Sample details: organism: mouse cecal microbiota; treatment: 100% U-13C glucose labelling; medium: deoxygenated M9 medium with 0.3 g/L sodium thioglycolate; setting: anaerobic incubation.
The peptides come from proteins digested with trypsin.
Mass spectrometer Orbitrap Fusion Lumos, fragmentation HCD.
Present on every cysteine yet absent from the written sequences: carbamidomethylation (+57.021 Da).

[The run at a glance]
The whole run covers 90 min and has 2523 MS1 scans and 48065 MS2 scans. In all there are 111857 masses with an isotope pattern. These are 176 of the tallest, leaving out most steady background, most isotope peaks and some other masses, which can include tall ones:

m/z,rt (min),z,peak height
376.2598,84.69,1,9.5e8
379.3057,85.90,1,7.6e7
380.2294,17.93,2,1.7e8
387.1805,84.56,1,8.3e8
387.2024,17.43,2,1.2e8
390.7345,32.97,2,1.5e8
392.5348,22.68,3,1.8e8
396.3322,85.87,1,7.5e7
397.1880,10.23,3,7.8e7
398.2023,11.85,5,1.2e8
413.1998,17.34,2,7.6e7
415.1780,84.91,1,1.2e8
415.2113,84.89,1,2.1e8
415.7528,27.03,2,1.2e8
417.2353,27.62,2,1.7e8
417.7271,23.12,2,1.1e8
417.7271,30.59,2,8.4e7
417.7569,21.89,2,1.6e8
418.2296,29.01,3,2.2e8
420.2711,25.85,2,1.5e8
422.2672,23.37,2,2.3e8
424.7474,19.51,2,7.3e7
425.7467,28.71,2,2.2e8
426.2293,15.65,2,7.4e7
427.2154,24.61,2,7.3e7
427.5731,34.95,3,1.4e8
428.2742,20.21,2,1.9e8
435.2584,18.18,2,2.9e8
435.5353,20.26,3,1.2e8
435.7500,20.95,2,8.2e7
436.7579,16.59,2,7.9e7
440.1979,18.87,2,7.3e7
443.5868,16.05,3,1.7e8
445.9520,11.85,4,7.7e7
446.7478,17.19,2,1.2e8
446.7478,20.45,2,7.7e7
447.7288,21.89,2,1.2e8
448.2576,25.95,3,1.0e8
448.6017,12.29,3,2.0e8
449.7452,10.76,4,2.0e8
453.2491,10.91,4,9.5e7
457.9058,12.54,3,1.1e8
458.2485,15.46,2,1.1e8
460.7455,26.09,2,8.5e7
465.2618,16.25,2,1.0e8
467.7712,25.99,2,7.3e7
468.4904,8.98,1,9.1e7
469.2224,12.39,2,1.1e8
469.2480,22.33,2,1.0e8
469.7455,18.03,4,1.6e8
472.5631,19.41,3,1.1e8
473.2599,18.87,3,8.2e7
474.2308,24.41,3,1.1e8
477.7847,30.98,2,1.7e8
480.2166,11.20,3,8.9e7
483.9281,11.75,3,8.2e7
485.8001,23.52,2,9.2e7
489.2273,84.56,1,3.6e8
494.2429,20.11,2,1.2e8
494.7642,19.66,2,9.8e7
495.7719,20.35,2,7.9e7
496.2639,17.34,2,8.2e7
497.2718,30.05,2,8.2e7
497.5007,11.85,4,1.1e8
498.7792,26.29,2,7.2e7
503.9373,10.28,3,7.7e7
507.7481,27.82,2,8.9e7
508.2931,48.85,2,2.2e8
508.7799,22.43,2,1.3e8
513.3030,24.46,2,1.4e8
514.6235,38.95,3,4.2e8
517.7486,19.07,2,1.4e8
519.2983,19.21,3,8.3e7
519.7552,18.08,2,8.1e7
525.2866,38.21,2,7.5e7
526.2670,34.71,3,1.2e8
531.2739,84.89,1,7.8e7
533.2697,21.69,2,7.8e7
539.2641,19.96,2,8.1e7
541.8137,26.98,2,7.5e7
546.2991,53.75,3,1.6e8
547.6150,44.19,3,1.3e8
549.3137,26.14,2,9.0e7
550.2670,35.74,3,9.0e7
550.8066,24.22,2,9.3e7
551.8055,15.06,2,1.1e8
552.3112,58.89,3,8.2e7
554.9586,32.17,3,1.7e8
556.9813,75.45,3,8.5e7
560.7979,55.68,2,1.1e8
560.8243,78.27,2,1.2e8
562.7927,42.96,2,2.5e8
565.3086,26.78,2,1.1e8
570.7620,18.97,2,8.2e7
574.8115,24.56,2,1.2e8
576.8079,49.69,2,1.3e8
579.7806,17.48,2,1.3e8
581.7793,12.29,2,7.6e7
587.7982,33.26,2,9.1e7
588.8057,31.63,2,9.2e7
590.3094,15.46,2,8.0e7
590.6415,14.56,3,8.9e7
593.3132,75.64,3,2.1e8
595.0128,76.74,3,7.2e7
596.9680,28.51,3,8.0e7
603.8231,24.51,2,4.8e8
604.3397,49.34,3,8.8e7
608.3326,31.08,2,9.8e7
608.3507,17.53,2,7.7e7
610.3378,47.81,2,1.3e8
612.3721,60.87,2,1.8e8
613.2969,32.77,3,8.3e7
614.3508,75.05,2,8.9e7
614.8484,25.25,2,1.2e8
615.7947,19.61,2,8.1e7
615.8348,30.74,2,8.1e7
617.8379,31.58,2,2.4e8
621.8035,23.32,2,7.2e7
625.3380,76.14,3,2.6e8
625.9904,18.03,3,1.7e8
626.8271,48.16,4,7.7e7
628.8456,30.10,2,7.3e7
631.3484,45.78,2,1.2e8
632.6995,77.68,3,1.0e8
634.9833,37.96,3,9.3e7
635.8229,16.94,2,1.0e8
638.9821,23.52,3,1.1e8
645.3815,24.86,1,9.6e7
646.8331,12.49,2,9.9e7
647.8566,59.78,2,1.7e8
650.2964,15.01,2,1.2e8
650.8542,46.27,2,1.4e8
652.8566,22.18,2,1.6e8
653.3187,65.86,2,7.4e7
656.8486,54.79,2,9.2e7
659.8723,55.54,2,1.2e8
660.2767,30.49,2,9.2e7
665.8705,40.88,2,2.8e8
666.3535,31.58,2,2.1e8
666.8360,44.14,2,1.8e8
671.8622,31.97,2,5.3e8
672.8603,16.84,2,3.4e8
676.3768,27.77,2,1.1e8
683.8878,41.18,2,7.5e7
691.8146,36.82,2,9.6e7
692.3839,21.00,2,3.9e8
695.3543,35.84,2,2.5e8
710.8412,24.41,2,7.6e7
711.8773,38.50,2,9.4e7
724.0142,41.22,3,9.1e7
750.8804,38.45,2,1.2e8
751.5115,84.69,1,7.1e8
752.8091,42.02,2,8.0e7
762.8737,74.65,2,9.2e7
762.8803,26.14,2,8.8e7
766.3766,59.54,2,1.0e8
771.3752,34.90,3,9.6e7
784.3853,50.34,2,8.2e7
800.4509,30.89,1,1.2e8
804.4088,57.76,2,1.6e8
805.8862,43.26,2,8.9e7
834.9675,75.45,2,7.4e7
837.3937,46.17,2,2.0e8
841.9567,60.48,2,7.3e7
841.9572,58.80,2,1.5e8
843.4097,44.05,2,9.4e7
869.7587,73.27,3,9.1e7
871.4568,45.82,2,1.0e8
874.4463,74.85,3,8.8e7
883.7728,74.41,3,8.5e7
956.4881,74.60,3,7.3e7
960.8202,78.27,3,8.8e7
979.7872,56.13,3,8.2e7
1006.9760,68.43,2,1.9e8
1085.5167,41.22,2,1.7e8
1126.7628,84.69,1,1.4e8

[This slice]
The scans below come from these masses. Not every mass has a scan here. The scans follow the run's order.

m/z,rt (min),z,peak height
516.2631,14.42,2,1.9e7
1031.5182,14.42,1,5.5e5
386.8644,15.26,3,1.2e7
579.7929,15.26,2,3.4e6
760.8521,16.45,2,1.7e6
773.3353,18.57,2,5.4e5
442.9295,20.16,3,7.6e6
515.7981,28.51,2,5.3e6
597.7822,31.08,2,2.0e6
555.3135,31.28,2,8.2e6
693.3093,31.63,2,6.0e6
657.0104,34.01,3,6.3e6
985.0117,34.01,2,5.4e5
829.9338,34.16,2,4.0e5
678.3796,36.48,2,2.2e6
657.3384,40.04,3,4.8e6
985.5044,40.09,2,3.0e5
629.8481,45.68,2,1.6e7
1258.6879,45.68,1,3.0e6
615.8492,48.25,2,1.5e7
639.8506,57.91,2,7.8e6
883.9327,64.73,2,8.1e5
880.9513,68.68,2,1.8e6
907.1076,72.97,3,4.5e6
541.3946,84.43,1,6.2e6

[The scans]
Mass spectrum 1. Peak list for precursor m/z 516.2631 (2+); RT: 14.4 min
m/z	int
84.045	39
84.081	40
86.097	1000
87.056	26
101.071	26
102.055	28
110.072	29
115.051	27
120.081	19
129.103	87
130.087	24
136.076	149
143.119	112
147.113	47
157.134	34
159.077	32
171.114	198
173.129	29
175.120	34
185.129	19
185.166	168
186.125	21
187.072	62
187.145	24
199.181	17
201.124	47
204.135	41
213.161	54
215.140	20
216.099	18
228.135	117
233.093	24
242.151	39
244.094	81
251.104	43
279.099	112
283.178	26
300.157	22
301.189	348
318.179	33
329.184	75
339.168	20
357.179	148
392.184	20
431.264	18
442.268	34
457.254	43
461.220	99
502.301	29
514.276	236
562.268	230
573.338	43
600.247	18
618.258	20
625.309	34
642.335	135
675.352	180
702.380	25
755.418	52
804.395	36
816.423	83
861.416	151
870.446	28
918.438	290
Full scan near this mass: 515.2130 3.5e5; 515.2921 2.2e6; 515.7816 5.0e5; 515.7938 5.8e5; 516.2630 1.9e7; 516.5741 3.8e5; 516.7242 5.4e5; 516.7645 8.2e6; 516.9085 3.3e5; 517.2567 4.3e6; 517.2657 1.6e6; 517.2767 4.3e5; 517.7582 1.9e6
Likeliest peptide: LGGEITCPGK
Estimated confidence: very high
Interpreted peaks:
mz,ion
147.11,y1
204.14,y2
301.19,y3
461.22,y4
562.27,y5
675.35,y6
804.40,y7
861.42,y8
918.44,y9
171.11,b2
228.14,b3
357.18,b4
129.10,y1-H2O
130.09,y1-NH3
186.13,y2-H2O
283.18,y3-H2O
339.17,b4-H2O
143.12,a2
329.18,a4
87.06,internal GG-CO
115.05,internal GG
159.08,internal GE-CO
187.07,internal GE
187.15,internal IT-CO
215.14,internal IT
244.09,internal GGE
300.16,internal GEI
84.05,immonium E-H2O
84.08,immonium K-NH3
86.10,immonium L/I
102.06,immonium E
Likely also present: YDIQGPNAR, 2+, precursor 517.26. Ions: y1 175.12, b2 279.10, b3 392.18, y4 457.25, y5 514.28, y6 642.34, y7 755.42, y8 870.45

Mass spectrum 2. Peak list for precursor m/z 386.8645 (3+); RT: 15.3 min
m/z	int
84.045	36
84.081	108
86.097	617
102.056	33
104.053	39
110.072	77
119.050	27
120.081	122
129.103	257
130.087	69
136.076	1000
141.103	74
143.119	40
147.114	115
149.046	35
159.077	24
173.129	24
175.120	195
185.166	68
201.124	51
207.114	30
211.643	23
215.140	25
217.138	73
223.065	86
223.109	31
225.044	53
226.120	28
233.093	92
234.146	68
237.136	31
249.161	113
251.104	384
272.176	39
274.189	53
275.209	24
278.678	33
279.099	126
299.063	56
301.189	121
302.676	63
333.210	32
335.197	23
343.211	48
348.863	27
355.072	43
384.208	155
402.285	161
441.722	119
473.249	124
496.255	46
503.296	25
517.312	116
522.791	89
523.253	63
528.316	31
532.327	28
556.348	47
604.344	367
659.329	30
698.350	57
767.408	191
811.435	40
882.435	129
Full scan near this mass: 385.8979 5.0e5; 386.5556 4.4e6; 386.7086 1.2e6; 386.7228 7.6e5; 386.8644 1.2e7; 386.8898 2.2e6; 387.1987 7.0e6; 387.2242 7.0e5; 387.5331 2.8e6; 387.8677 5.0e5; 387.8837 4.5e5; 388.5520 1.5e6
Likeliest peptide: LYDYSDKVR
Estimated confidence: very high
Interpreted peaks:
mz,ion
175.12,y1
274.19,y2
402.29,y3
517.31,y4
604.34,y5
302.68,y5^2
767.41,y6
384.21,y6^2
882.44,y7
441.72,y7^2
523.25,y8^2
249.16,a2
223.11,internal YS-CO
233.09,internal YS-H2O
251.10,internal YS
279.10,internal YD
84.08,immonium K-NH3
86.10,immonium L/I
136.08,immonium Y

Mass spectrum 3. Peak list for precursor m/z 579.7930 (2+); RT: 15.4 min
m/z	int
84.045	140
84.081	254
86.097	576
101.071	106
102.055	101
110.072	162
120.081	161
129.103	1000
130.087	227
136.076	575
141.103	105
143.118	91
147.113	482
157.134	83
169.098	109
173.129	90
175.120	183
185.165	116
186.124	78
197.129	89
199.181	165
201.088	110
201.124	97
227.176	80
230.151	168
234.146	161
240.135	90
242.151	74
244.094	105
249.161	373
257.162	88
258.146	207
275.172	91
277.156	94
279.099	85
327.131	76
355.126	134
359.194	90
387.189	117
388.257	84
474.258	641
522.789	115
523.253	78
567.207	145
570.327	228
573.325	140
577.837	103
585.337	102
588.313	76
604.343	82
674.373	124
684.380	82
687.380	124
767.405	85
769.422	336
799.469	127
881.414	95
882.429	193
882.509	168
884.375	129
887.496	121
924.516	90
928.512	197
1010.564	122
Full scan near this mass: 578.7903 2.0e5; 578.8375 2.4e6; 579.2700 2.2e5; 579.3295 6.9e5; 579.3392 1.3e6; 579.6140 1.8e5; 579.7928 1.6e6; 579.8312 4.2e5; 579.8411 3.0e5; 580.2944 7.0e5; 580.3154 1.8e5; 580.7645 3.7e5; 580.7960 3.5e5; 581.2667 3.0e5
The same neutral mass as scan 2, in a different charge state and at about the same time. Recurring here: scan 2's y1, y5, y6, y7 and y8^2.
Likeliest peptide: LYDYSDKVR
Estimated confidence: very high
Interpreted peaks:
mz,ion
175.12,y1
604.34,y5
767.41,y6
882.43,y7
523.25,y8^2
277.16,b2
257.16,y2-NH3
249.16,a2
84.08,immonium K-NH3
86.10,immonium L/I
136.08,immonium Y

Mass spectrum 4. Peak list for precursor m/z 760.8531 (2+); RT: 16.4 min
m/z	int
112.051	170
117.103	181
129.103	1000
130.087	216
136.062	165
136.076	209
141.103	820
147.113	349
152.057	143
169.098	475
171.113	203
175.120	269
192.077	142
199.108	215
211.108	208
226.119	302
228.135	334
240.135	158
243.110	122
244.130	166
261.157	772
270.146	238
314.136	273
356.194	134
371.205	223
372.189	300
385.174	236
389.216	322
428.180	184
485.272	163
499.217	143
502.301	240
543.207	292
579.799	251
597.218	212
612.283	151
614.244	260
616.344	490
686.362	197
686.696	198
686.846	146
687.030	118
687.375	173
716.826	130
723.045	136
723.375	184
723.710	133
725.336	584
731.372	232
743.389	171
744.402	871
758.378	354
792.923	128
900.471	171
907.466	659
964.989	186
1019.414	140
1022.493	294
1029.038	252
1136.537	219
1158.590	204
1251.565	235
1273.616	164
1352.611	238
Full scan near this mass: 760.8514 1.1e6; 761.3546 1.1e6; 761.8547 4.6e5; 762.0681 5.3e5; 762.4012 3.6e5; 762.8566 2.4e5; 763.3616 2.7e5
Likeliest peptide: APTDNDYGANLQNK
Estimated confidence: very high
Interpreted peaks:
mz,ion
147.11,y1
261.16,y2
389.22,y3
502.30,y4
616.34,y5
687.38,y6
744.40,y7
907.47,y8
1022.49,y9
1136.54,y10
1251.57,y11
1352.61,y12
725.34,y13^2
169.10,b2
270.15,b3
385.17,b4
499.22,b5
614.24,b6
1019.41,b10
129.10,y1-H2O
130.09,y1-NH3
244.13,y2-NH3
371.21,y3-H2O
372.19,y3-NH3
485.27,y4-NH3
716.83,y13-NH3^2
597.22,b6-NH3
141.10,a2
171.11,internal PT-CO
199.11,internal PT
228.14,internal NL
243.11,internal QN
314.14,internal PTD
356.19,internal NLQ
428.18,internal PTDN
543.21,internal PTDND
136.08,immonium Y

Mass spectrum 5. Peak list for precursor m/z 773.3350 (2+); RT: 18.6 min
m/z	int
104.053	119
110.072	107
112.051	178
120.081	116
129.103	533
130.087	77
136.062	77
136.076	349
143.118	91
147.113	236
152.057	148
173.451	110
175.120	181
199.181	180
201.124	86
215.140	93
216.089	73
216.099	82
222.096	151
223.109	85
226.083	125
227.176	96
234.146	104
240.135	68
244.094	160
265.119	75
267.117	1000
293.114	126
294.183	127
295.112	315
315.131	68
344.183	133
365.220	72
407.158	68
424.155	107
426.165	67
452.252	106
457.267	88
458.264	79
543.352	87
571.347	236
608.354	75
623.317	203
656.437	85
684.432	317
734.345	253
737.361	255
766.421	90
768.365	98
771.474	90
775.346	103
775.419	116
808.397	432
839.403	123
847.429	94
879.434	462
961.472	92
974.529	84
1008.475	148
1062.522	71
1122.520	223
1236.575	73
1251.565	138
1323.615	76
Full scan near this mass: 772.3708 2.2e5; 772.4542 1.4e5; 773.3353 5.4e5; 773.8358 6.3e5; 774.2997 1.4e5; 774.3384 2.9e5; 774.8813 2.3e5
Likeliest peptide: MYENEAANGNSAFK
Estimated confidence: very high
Interpreted peaks:
mz,ion
147.11,y1
294.18,y2
365.22,y3
452.25,y4
623.32,y6
737.36,y7
808.40,y8
879.43,y9
1008.48,y10
1122.52,y11
1251.57,y12
295.11,b2
424.16,b3
129.10,y1-H2O
130.09,y1-NH3
267.12,a2
216.10,internal EN-CO
226.08,internal EN-H2O
244.09,internal EN
265.12,internal YE-CO
293.11,internal YE
315.13,internal NEA
407.16,internal YEN
104.05,immonium M
120.08,immonium F
136.08,immonium Y

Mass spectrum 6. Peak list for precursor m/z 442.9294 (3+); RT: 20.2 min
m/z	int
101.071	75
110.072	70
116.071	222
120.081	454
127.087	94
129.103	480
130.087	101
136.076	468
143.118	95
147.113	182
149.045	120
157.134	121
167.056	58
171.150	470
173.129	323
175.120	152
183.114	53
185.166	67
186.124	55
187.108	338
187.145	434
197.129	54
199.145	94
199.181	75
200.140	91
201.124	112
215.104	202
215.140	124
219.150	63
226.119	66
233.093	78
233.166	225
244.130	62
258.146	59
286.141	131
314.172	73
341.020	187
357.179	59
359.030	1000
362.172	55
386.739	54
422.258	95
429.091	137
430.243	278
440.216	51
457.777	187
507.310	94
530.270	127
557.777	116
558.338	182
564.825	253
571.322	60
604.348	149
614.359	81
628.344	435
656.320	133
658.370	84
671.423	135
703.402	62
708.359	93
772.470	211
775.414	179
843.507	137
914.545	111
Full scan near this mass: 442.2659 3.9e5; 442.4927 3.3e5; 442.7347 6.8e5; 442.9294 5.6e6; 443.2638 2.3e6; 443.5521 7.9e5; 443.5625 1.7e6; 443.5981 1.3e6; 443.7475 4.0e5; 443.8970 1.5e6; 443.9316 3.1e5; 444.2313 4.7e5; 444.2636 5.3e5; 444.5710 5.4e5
Likeliest peptide: VVDVAATIKPSAR
Estimated confidence: very high
Interpreted peaks:
mz,ion
175.12,y1
430.24,y4
558.34,y5
671.42,y6
772.47,y7
386.74,y7^2
843.51,y8
422.26,y8^2
914.55,y9
457.78,y9^2
507.31,y10^2
564.83,y11^2
614.36,y12^2
199.15,b2
314.17,b3
171.15,a2
226.12,internal AAT-H2O
244.13,internal AAT
286.14,internal DVA
357.18,internal DVAA

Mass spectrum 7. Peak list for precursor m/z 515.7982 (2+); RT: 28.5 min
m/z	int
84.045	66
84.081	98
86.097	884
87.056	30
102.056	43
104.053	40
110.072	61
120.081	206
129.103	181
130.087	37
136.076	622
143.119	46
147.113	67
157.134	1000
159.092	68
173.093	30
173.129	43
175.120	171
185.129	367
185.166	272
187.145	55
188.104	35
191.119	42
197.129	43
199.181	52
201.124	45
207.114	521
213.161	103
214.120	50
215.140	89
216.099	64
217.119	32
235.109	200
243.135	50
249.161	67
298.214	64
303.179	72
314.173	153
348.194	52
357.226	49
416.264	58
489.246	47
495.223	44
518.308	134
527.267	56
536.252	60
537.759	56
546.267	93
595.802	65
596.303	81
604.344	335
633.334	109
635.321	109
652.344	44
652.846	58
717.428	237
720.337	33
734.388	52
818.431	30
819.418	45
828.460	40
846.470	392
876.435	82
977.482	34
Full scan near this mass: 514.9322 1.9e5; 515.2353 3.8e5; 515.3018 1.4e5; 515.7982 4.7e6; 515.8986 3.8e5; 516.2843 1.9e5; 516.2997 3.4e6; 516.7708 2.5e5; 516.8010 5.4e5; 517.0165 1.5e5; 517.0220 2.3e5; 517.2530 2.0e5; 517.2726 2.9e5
Likeliest peptide: AIELSTLQR
Estimated confidence: very high
Interpreted peaks:
mz,ion
175.12,y1
303.18,y2
416.26,y3
604.34,y5
717.43,y6
846.47,y7
185.13,b2
314.17,b3
828.46,y7-H2O
157.13,a2
173.13,internal LS-CO
187.15,internal TL-CO
197.13,internal TL-H2O
201.12,internal LS
215.14,internal TL
243.14,internal IE
84.05,immonium E-H2O
86.10,immonium L/I
102.06,immonium E

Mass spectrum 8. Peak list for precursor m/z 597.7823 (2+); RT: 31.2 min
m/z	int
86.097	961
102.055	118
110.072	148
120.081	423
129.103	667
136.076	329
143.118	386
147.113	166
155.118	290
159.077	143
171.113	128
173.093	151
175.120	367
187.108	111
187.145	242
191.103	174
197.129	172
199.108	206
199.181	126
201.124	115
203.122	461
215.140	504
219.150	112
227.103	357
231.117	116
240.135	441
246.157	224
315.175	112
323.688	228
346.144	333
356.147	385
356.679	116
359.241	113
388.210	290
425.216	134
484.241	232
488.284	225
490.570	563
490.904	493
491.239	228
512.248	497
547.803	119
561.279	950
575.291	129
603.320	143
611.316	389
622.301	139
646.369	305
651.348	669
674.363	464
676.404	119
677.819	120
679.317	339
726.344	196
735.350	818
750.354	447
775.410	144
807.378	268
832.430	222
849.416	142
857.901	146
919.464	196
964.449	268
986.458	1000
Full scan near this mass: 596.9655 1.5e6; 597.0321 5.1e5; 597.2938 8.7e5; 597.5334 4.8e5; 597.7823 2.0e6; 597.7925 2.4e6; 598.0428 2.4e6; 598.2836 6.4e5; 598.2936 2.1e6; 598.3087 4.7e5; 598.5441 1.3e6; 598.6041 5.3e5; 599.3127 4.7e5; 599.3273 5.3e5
Likeliest peptide: VMDVAGFNDAR
Estimated confidence: very high
Interpreted peaks:
mz,ion
175.12,y1
246.16,y2
622.30,y5
679.32,y6
750.35,y7
849.42,y8
425.22,y8^2
964.45,y9
231.12,b2
346.14,b3
203.12,a2
120.08,immonium F

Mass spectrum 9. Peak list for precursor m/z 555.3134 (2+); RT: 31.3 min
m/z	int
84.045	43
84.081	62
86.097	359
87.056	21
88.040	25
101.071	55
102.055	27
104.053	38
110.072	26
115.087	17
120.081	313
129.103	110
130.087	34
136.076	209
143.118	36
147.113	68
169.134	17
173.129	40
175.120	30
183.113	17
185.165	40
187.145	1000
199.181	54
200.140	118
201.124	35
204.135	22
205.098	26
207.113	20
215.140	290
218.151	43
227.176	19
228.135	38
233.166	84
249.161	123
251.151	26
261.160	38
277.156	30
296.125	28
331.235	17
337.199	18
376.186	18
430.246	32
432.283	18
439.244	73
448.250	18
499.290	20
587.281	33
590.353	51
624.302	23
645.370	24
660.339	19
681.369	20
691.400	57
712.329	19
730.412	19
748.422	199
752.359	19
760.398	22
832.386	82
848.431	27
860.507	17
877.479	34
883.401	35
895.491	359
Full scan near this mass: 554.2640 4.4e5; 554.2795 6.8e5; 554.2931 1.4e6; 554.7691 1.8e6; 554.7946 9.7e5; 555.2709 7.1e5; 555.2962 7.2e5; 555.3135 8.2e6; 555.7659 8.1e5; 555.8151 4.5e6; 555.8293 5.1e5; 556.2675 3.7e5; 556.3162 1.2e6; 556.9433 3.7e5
Likeliest peptide: TLFGTGTTIAK
Estimated confidence: very high
Interpreted peaks:
mz,ion
147.11,y1
218.15,y2
331.24,y3
432.28,y4
590.35,y6
691.40,y7
748.42,y8
895.49,y9
448.25,y9^2
215.14,b2
129.10,y1-H2O
130.09,y1-NH3
200.14,y2-H2O
201.12,y2-NH3
337.20,y7-H2O^2
730.41,y8-H2O
877.48,y9-H2O
439.24,y9-H2O^2
660.34,b7-H2O
187.15,a2
205.10,internal FG
233.17,internal LF-CO
261.16,internal LF
84.08,immonium K-NH3
86.10,immonium L/I
120.08,immonium F

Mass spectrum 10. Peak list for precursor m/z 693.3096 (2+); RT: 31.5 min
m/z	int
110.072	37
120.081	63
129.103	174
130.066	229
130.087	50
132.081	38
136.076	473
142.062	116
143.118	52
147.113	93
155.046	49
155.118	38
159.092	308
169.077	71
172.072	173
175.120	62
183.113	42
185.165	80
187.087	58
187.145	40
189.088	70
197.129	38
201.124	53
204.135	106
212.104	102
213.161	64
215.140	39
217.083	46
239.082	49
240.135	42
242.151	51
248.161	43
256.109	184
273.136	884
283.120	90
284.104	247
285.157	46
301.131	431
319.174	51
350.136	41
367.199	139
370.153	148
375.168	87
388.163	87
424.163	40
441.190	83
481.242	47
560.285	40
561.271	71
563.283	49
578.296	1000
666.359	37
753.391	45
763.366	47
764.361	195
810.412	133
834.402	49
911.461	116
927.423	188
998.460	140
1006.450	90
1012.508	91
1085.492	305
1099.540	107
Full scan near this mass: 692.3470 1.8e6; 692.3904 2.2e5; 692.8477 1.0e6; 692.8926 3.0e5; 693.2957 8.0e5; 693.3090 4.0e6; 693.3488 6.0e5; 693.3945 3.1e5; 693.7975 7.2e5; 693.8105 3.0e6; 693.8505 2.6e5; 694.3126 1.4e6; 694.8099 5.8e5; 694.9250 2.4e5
Likeliest peptide: NWSAYADPNYGK
Estimated confidence: very high
Interpreted peaks:
mz,ion
147.11,y1
204.14,y2
367.20,y3
481.24,y4
578.30,y5
764.36,y7
927.42,y8
998.46,y9
1085.49,y10
301.13,b2
388.16,b3
129.10,y1-H2O
130.09,y1-NH3
561.27,y5-NH3
283.12,b2-H2O
284.10,b2-NH3
370.15,b3-H2O
441.19,b4-H2O
273.14,a2
212.10,internal PN
350.14,internal YAD
375.17,internal PNY
136.08,immonium Y
159.09,immonium W
Likely also present: GNLSTTGSFSISGR, 2+, precursor 692.35. Ions: b2 172.07, y1 175.12, b3 285.16, y3 319.17, y6 666.36, y7 753.39, y8 810.41, y9 911.46, y10 1012.51, y11 1099.54

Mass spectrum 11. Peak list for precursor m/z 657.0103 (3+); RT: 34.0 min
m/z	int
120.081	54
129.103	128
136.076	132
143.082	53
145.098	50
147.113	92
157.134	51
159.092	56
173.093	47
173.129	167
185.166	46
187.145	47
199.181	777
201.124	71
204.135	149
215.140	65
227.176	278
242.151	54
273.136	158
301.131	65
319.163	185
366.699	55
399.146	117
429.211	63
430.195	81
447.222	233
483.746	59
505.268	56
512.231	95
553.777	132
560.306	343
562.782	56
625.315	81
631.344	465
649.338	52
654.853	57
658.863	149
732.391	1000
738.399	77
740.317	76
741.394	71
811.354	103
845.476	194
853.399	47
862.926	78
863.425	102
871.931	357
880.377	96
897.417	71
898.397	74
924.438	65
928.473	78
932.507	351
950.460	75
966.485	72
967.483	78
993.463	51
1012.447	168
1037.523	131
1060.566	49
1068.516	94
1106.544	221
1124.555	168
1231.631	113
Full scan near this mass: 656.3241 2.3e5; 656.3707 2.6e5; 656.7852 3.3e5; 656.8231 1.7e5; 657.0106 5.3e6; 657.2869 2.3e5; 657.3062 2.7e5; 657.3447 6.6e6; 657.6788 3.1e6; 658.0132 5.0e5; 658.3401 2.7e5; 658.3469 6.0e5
Likeliest peptide: IITCHIGNGASITAIQDGK
Estimated confidence: very high
Interpreted peaks:
mz,ion
147.11,y1
204.14,y2
319.16,y3
447.22,y4
560.31,y5
631.34,y6
732.39,y7
366.70,y7^2
845.48,y8
932.51,y9
1060.57,y11
1231.63,y13
741.39,y15^2
871.93,y17^2
928.47,y18^2
227.18,b2
625.32,b5
738.40,b6
966.49,b9
483.75,b9^2
1037.52,b10
1124.56,b11
562.78,b11^2
129.10,y1-H2O
429.21,y4-H2O
430.20,y4-NH3
862.93,y17-H2O^2
863.43,y17-NH3^2
1106.54,b11-H2O
553.78,b11-H2O^2
199.18,a2
145.10,internal TA-CO
173.09,internal TA
173.13,internal SI-CO
187.15,internal IT-CO
201.12,internal SI
215.14,internal IT
242.15,internal IQ
399.15,internal TCH
512.23,internal ITCH
967.48,b9 M+1

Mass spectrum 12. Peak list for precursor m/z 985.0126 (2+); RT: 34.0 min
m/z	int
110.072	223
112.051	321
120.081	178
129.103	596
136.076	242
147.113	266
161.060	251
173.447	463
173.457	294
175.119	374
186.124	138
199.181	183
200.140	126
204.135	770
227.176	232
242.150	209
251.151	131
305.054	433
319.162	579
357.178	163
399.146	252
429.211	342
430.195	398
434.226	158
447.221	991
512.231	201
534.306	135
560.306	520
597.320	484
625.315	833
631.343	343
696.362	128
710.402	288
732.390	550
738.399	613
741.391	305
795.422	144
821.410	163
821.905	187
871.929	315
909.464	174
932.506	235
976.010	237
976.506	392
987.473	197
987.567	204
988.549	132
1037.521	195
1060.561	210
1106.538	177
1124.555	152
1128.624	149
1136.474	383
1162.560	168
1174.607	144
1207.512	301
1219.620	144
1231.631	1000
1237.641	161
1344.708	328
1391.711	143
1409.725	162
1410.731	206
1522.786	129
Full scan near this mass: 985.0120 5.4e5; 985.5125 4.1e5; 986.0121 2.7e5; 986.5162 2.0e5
The same neutral mass as scan 11, at another charge and at about the same time. The peaks in common include that scan's y5, y6, y7, y9, y11, y13, y15^2 and y17^2.
Likeliest peptide: IITCHIGNGASITAIQDGK
Estimated confidence: very high
Interpreted peaks:
mz,ion
147.11,y1
204.14,y2
319.16,y3
447.22,y4
560.31,y5
631.34,y6
732.39,y7
932.51,y9
1060.56,y11
1174.61,y12
1231.63,y13
1344.71,y14
741.39,y15^2
821.41,y16^2
871.93,y17^2
227.18,b2
625.32,b5
738.40,b6
795.42,b7
909.46,b8
1037.52,b10
1124.56,b11
1237.64,b12
1409.73,b14
129.10,y1-H2O
186.12,y2-H2O
429.21,y4-H2O
430.20,y4-NH3
1106.54,b11-H2O
1219.62,b12-H2O
1391.71,b14-H2O
696.36,b14-H2O^2
199.18,a2
597.32,a5
710.40,a6
976.01,precursor-H2O^2
976.51,precursor-NH3^2
242.15,internal IQ
251.15,internal HI
357.18,internal IQD
399.15,internal TCH
512.23,internal ITCH
110.07,immonium H
821.91,y16^2 M+1
1410.73,b14 M+1

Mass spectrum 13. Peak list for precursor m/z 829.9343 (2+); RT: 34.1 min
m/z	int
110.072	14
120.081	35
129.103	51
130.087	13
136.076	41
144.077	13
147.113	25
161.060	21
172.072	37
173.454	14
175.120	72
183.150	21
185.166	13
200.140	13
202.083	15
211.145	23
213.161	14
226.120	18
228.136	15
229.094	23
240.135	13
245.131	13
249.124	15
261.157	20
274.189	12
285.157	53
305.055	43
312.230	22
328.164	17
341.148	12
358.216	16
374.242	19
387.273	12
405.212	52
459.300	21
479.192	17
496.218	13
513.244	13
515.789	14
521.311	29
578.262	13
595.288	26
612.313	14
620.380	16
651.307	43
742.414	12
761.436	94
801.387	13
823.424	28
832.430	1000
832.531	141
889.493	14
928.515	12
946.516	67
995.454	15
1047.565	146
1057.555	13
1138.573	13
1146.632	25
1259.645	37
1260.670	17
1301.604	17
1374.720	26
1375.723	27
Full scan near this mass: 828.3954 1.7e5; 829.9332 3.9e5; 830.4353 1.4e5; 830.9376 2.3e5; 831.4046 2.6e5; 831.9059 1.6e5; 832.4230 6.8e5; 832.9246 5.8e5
Likeliest peptide: unidentified

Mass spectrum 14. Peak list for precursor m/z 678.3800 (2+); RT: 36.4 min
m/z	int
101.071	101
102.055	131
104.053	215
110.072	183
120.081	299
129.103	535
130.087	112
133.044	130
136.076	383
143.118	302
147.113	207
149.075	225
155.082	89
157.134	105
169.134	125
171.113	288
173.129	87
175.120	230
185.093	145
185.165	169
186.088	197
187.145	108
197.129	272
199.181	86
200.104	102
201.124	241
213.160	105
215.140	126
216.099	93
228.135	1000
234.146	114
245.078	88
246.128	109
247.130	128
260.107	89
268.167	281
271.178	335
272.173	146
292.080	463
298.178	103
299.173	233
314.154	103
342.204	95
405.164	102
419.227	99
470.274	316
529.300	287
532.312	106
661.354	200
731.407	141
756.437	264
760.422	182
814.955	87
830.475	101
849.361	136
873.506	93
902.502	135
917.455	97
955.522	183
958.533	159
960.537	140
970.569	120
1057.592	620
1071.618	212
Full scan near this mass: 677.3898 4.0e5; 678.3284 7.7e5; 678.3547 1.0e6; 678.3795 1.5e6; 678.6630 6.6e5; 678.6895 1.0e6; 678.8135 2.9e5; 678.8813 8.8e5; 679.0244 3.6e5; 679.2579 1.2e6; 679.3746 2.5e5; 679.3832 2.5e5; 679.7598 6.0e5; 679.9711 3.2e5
Likeliest peptide: none found

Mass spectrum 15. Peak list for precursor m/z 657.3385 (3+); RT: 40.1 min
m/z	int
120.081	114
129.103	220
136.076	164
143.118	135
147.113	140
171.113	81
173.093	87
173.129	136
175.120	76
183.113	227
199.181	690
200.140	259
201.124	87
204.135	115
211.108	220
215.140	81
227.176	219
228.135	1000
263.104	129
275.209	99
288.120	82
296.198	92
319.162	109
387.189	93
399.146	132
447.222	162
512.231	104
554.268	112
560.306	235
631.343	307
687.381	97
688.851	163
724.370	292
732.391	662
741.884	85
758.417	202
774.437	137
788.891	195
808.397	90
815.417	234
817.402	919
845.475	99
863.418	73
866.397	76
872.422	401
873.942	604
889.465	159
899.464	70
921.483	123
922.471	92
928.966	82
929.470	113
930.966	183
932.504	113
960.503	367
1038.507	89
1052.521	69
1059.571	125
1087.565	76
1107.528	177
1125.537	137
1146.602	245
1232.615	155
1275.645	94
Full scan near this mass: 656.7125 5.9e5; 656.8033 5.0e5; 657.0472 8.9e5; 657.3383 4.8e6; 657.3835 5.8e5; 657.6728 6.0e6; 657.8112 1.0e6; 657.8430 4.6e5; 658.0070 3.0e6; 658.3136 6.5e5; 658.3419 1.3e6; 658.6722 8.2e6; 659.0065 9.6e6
Against scan 12, the neutral mass is about 0.98 Da heavier. The peaks in common include that scan's y1, y2, y3, y4, y5, y6, y7 and y9. Shifted by that mass, divided by the ion's charge: that scan's b10 to 1038.51, b11 to 1125.54, y13 to 1232.62, y15^2 to 741.88, y17^2 to 872.42.
Likeliest peptide: IITCHIGN(deam)GASITAIQDGK
Estimated confidence: high
Interpreted peaks:
mz,ion
147.11,y1
204.14,y2
319.16,y3
447.22,y4
560.31,y5
631.34,y6
732.39,y7
845.48,y8
932.50,y9
1232.62,y13
741.88,y15^2
872.42,y17^2
928.97,y18^2
227.18,b2
1038.51,b10
1125.54,b11
129.10,y1-H2O
863.42,y17-H2O^2
1107.53,b11-H2O
554.27,b11-H2O^2
199.18,a2
399.15,internal TCH
512.23,internal ITCH
929.47,y18^2 M+1

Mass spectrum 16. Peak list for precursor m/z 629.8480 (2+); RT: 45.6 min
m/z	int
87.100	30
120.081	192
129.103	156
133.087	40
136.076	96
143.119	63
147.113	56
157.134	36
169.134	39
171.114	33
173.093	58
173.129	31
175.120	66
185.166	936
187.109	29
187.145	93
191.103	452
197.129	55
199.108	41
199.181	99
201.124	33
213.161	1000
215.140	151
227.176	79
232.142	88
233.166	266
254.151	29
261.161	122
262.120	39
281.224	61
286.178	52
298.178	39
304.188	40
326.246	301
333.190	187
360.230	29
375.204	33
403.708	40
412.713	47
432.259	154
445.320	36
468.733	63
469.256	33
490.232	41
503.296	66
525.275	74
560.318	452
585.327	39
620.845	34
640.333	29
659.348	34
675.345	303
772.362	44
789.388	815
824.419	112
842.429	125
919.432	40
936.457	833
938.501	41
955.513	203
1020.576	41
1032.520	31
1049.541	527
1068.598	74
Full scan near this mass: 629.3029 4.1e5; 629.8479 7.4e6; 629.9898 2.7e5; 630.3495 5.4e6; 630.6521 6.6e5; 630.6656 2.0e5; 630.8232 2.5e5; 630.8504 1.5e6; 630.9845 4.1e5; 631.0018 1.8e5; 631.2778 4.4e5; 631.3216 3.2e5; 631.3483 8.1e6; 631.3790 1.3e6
Likeliest peptide: VPTPTGSTTILTA
Estimated confidence: high
Interpreted peaks:
mz,ion
191.10,y2
304.19,y3
197.13,b2
298.18,b3
640.33,b7
842.43,b9
955.51,b10
1068.60,b11
173.09,y2-H2O
286.18,y3-H2O
824.42,b9-H2O
169.13,a2
620.85,precursor-H2O^2

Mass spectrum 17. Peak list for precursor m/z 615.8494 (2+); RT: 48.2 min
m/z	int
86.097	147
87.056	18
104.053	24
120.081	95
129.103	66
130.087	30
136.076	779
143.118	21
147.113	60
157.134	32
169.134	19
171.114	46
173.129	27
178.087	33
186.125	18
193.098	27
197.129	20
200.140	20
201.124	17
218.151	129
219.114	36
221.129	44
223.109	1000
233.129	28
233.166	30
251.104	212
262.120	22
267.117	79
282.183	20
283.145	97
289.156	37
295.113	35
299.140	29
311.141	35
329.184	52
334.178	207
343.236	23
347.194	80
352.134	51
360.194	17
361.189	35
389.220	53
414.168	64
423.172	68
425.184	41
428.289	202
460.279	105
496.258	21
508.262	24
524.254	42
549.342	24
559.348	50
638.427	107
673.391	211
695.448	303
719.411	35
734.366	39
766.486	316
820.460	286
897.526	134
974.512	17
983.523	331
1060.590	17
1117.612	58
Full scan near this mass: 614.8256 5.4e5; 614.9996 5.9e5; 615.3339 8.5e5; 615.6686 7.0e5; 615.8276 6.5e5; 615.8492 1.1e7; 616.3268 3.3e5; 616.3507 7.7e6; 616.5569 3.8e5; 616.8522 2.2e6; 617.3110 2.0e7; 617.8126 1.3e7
Likeliest peptide: IGYMAGPLPIAK
Estimated confidence: very high
Interpreted peaks:
mz,ion
147.11,y1
218.15,y2
428.29,y4
638.43,y6
695.45,y7
766.49,y8
897.53,y9
1060.59,y10
1117.61,y11
171.11,b2
334.18,b3
129.10,y1-H2O
130.09,y1-NH3
200.14,y2-H2O
201.12,y2-NH3
143.12,a2
267.12,internal YM-CO
282.18,internal PIA
295.11,internal YM
352.13,internal GYM
423.17,internal GYMA
86.10,immonium L/I
104.05,immonium M
136.08,immonium Y

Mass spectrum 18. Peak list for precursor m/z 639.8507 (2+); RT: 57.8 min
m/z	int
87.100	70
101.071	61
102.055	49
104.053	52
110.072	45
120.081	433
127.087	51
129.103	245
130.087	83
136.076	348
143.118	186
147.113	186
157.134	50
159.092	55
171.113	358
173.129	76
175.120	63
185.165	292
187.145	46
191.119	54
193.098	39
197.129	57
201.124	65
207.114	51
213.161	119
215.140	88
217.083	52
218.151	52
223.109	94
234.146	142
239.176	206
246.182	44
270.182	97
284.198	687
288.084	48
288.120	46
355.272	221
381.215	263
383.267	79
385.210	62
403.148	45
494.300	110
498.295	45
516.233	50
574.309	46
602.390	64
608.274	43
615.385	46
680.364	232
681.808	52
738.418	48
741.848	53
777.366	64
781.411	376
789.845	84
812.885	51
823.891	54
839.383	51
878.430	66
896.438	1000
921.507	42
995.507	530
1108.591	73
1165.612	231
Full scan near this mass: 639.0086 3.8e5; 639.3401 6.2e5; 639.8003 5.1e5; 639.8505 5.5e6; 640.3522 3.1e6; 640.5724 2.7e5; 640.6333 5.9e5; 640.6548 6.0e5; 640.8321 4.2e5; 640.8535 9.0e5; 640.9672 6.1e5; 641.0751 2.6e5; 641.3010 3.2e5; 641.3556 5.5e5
Likeliest peptide: IGLVDTGEIFSK
Estimated confidence: very high
Interpreted peaks:
mz,ion
147.11,y1
234.15,y2
381.22,y3
494.30,y4
680.36,y6
781.41,y7
896.44,y8
995.51,y9
1108.59,y10
1165.61,y11
171.11,b2
284.20,b3
383.27,b4
498.30,b5
129.10,y1-H2O
130.09,y1-NH3
878.43,y8-H2O
574.31,y11-H2O^2
143.12,a2
355.27,a4
185.17,internal LV-CO
213.16,internal LV
217.08,internal DT
270.18,internal GLV
288.12,internal TGE
385.21,internal GLVD
403.15,internal DTGE
102.06,immonium E
120.08,immonium F

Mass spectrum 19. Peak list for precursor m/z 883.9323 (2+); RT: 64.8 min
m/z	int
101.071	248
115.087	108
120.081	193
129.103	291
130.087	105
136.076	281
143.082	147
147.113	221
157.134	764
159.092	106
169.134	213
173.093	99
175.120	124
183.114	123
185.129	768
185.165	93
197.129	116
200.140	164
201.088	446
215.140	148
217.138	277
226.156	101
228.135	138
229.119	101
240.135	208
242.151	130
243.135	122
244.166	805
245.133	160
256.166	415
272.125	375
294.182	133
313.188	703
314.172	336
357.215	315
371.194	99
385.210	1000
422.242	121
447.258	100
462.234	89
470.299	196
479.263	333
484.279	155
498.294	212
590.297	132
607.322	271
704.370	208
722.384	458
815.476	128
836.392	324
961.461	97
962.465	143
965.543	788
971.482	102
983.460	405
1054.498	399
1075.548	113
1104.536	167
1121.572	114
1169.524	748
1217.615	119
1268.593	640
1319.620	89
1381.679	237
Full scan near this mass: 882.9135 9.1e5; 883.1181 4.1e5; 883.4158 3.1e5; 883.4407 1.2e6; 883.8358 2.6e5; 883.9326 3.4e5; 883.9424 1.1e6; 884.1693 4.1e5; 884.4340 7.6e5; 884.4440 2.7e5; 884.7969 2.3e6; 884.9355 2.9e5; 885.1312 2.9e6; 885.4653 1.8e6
Likeliest peptide: ASVEYLDLDQWTAQK
Estimated confidence: high
Interpreted peaks:
mz,ion
147.11,y1
447.26,y4
1104.54,y9
1217.62,y10
129.10,y1-H2O
130.09,y1-NH3
971.48,y8-H2O
240.14,b3-H2O
101.07,immonium Q
136.08,immonium Y
159.09,immonium W
Likely also present: LAAEIVDAFNDQGGAFK, 2+, precursor 883.44. Ions: b2 185.13, b3 256.17, y2 294.18, b4 385.21, y4 422.24, y5 479.26, b5 498.29, y6 607.32, y8 836.39, y9 983.46, y10 1054.50, y11 1169.52, y12 1268.59, y13 1381.68

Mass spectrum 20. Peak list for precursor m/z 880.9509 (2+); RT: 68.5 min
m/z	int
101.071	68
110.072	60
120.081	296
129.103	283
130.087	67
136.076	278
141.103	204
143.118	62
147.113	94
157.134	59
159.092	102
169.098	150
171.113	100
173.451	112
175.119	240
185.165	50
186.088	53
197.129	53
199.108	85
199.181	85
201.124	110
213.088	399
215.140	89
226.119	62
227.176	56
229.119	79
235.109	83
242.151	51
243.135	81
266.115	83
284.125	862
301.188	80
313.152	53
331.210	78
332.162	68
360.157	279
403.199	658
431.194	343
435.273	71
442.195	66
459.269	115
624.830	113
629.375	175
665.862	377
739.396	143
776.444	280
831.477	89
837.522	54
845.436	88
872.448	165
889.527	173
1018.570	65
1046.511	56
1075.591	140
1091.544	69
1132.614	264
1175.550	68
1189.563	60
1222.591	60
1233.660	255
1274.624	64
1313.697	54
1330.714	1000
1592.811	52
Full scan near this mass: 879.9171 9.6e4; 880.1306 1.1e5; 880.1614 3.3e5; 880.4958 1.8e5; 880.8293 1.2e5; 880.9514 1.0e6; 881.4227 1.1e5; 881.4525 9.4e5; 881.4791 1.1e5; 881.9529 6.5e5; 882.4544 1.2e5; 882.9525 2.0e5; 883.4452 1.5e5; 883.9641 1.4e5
Likeliest peptide: APDFPTGGEIFGIQGVR
Estimated confidence: very high
Interpreted peaks:
mz,ion
175.12,y1
331.21,y3
459.27,y4
629.38,y6
776.44,y7
889.53,y8
1018.57,y9
1075.59,y10
1132.61,y11
1233.66,y12
1330.71,y13
665.86,y13^2
739.40,y14^2
1592.81,y15
845.44,y16^2
169.10,b2
284.13,b3
431.19,b4
1189.56,b12
1313.70,y13-NH3
266.12,b3-H2O
141.10,a2
403.20,a4
872.45,precursor-NH3^2
143.12,internal GI-CO
171.11,internal GI
186.09,internal QG
199.11,internal PT
213.09,internal PD
215.14,internal EI-CO
242.15,internal IQ
243.14,internal EI
313.15,internal PTGG
360.16,internal PDF
442.20,internal PTGGE
101.07,immonium Q
120.08,immonium F

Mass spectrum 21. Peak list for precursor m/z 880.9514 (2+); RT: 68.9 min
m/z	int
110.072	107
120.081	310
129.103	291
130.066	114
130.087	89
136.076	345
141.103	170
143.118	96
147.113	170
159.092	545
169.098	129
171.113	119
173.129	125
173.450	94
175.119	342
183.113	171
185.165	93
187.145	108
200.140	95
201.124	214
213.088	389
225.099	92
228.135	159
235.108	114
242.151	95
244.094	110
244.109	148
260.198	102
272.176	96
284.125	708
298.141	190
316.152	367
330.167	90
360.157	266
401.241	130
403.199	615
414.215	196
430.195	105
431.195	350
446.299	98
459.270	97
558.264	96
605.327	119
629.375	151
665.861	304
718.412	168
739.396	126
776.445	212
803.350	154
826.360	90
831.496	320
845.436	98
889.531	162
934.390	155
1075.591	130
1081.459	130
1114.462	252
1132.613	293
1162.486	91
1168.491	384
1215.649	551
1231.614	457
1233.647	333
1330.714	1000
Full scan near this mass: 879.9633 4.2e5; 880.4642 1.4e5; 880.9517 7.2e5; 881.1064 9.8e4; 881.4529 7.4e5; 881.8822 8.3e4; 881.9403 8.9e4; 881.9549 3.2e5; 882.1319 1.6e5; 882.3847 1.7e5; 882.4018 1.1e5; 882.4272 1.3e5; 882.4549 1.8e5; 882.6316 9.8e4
The same precursor as scan 20 and at about the same time. Recurring here: that scan's y7, y8, y10, y11, y13, y13^2, y14^2 and y16^2.
Likeliest peptide: APDFPTGGEIFGIQGVR
Estimated confidence: very high
Interpreted peaks:
mz,ion
175.12,y1
459.27,y4
629.38,y6
776.45,y7
889.53,y8
1075.59,y10
1132.61,y11
1330.71,y13
665.86,y13^2
739.40,y14^2
845.44,y16^2
169.10,b2
284.13,b3
431.20,b4
1215.65,y12-H2O
141.10,a2
403.20,a4
244.09,internal GGE
360.16,internal PDF
120.08,immonium F

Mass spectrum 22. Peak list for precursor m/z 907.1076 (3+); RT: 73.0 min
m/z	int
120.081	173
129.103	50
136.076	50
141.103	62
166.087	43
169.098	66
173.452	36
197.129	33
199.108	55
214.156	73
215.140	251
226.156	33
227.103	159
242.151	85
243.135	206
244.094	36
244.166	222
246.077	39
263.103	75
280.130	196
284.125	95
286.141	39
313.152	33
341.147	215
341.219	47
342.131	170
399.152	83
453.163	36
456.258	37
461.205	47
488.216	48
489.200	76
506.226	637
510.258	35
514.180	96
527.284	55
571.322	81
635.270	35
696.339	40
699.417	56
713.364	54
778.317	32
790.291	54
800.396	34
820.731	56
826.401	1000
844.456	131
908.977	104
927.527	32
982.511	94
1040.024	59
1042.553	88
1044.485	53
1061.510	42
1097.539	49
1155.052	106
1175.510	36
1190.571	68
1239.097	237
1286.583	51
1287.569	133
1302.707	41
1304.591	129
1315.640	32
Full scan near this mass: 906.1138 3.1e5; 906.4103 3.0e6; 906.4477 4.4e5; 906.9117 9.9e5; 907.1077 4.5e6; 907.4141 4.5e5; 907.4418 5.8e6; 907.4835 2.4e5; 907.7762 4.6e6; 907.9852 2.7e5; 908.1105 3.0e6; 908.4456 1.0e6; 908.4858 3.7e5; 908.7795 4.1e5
Likeliest peptide: IEPADDDFEGSLQFIDEVKGGNVPK
Estimated confidence: very high
Interpreted peaks:
mz,ion
244.17,y2
571.32,y6
699.42,y7
927.53,y9
1042.55,y10
1302.71,y12
844.46,y16^2
908.98,y17^2
982.51,y18^2
1040.02,y19^2
1097.54,y20^2
1155.05,y21^2
1190.57,y22^2
1239.10,y23^2
826.40,y23^3
243.14,b2
129.10,y1-H2O
226.16,y2-H2O
215.14,a2
284.13,internal PAD
399.15,internal PADD
514.18,internal PADDD
120.08,immonium F

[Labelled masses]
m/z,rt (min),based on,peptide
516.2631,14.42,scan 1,LGGEITCPGK
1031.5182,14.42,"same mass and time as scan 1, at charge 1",LGGEITCPGK
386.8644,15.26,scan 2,LYDYSDKVR
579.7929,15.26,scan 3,LYDYSDKVR
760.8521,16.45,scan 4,APTDNDYGANLQNK
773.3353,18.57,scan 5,MYENEAANGNSAFK
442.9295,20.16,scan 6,VVDVAATIKPSAR
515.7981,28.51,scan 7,AIELSTLQR
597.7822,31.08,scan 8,VMDVAGFNDAR
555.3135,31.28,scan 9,TLFGTGTTIAK
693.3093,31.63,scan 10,NWSAYADPNYGK
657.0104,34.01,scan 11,IITCHIGNGASITAIQDGK
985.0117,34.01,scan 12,IITCHIGNGASITAIQDGK
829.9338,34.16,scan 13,unlabelled
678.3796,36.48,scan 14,unlabelled
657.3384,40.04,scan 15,IITCHIGN(deam)GASITAIQDGK
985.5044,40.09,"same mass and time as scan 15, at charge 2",IITCHIGN(deam)GASITAIQDGK
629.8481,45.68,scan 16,VPTPTGSTTILTA
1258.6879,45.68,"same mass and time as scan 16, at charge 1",VPTPTGSTTILTA
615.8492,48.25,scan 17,IGYMAGPLPIAK
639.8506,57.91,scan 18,IGLVDTGEIFSK
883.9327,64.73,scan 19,ASVEYLDLDQWTAQK
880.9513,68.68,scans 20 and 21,APDFPTGGEIFGIQGVR
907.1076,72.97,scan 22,IEPADDDFEGSLQFIDEVKGGNVPK
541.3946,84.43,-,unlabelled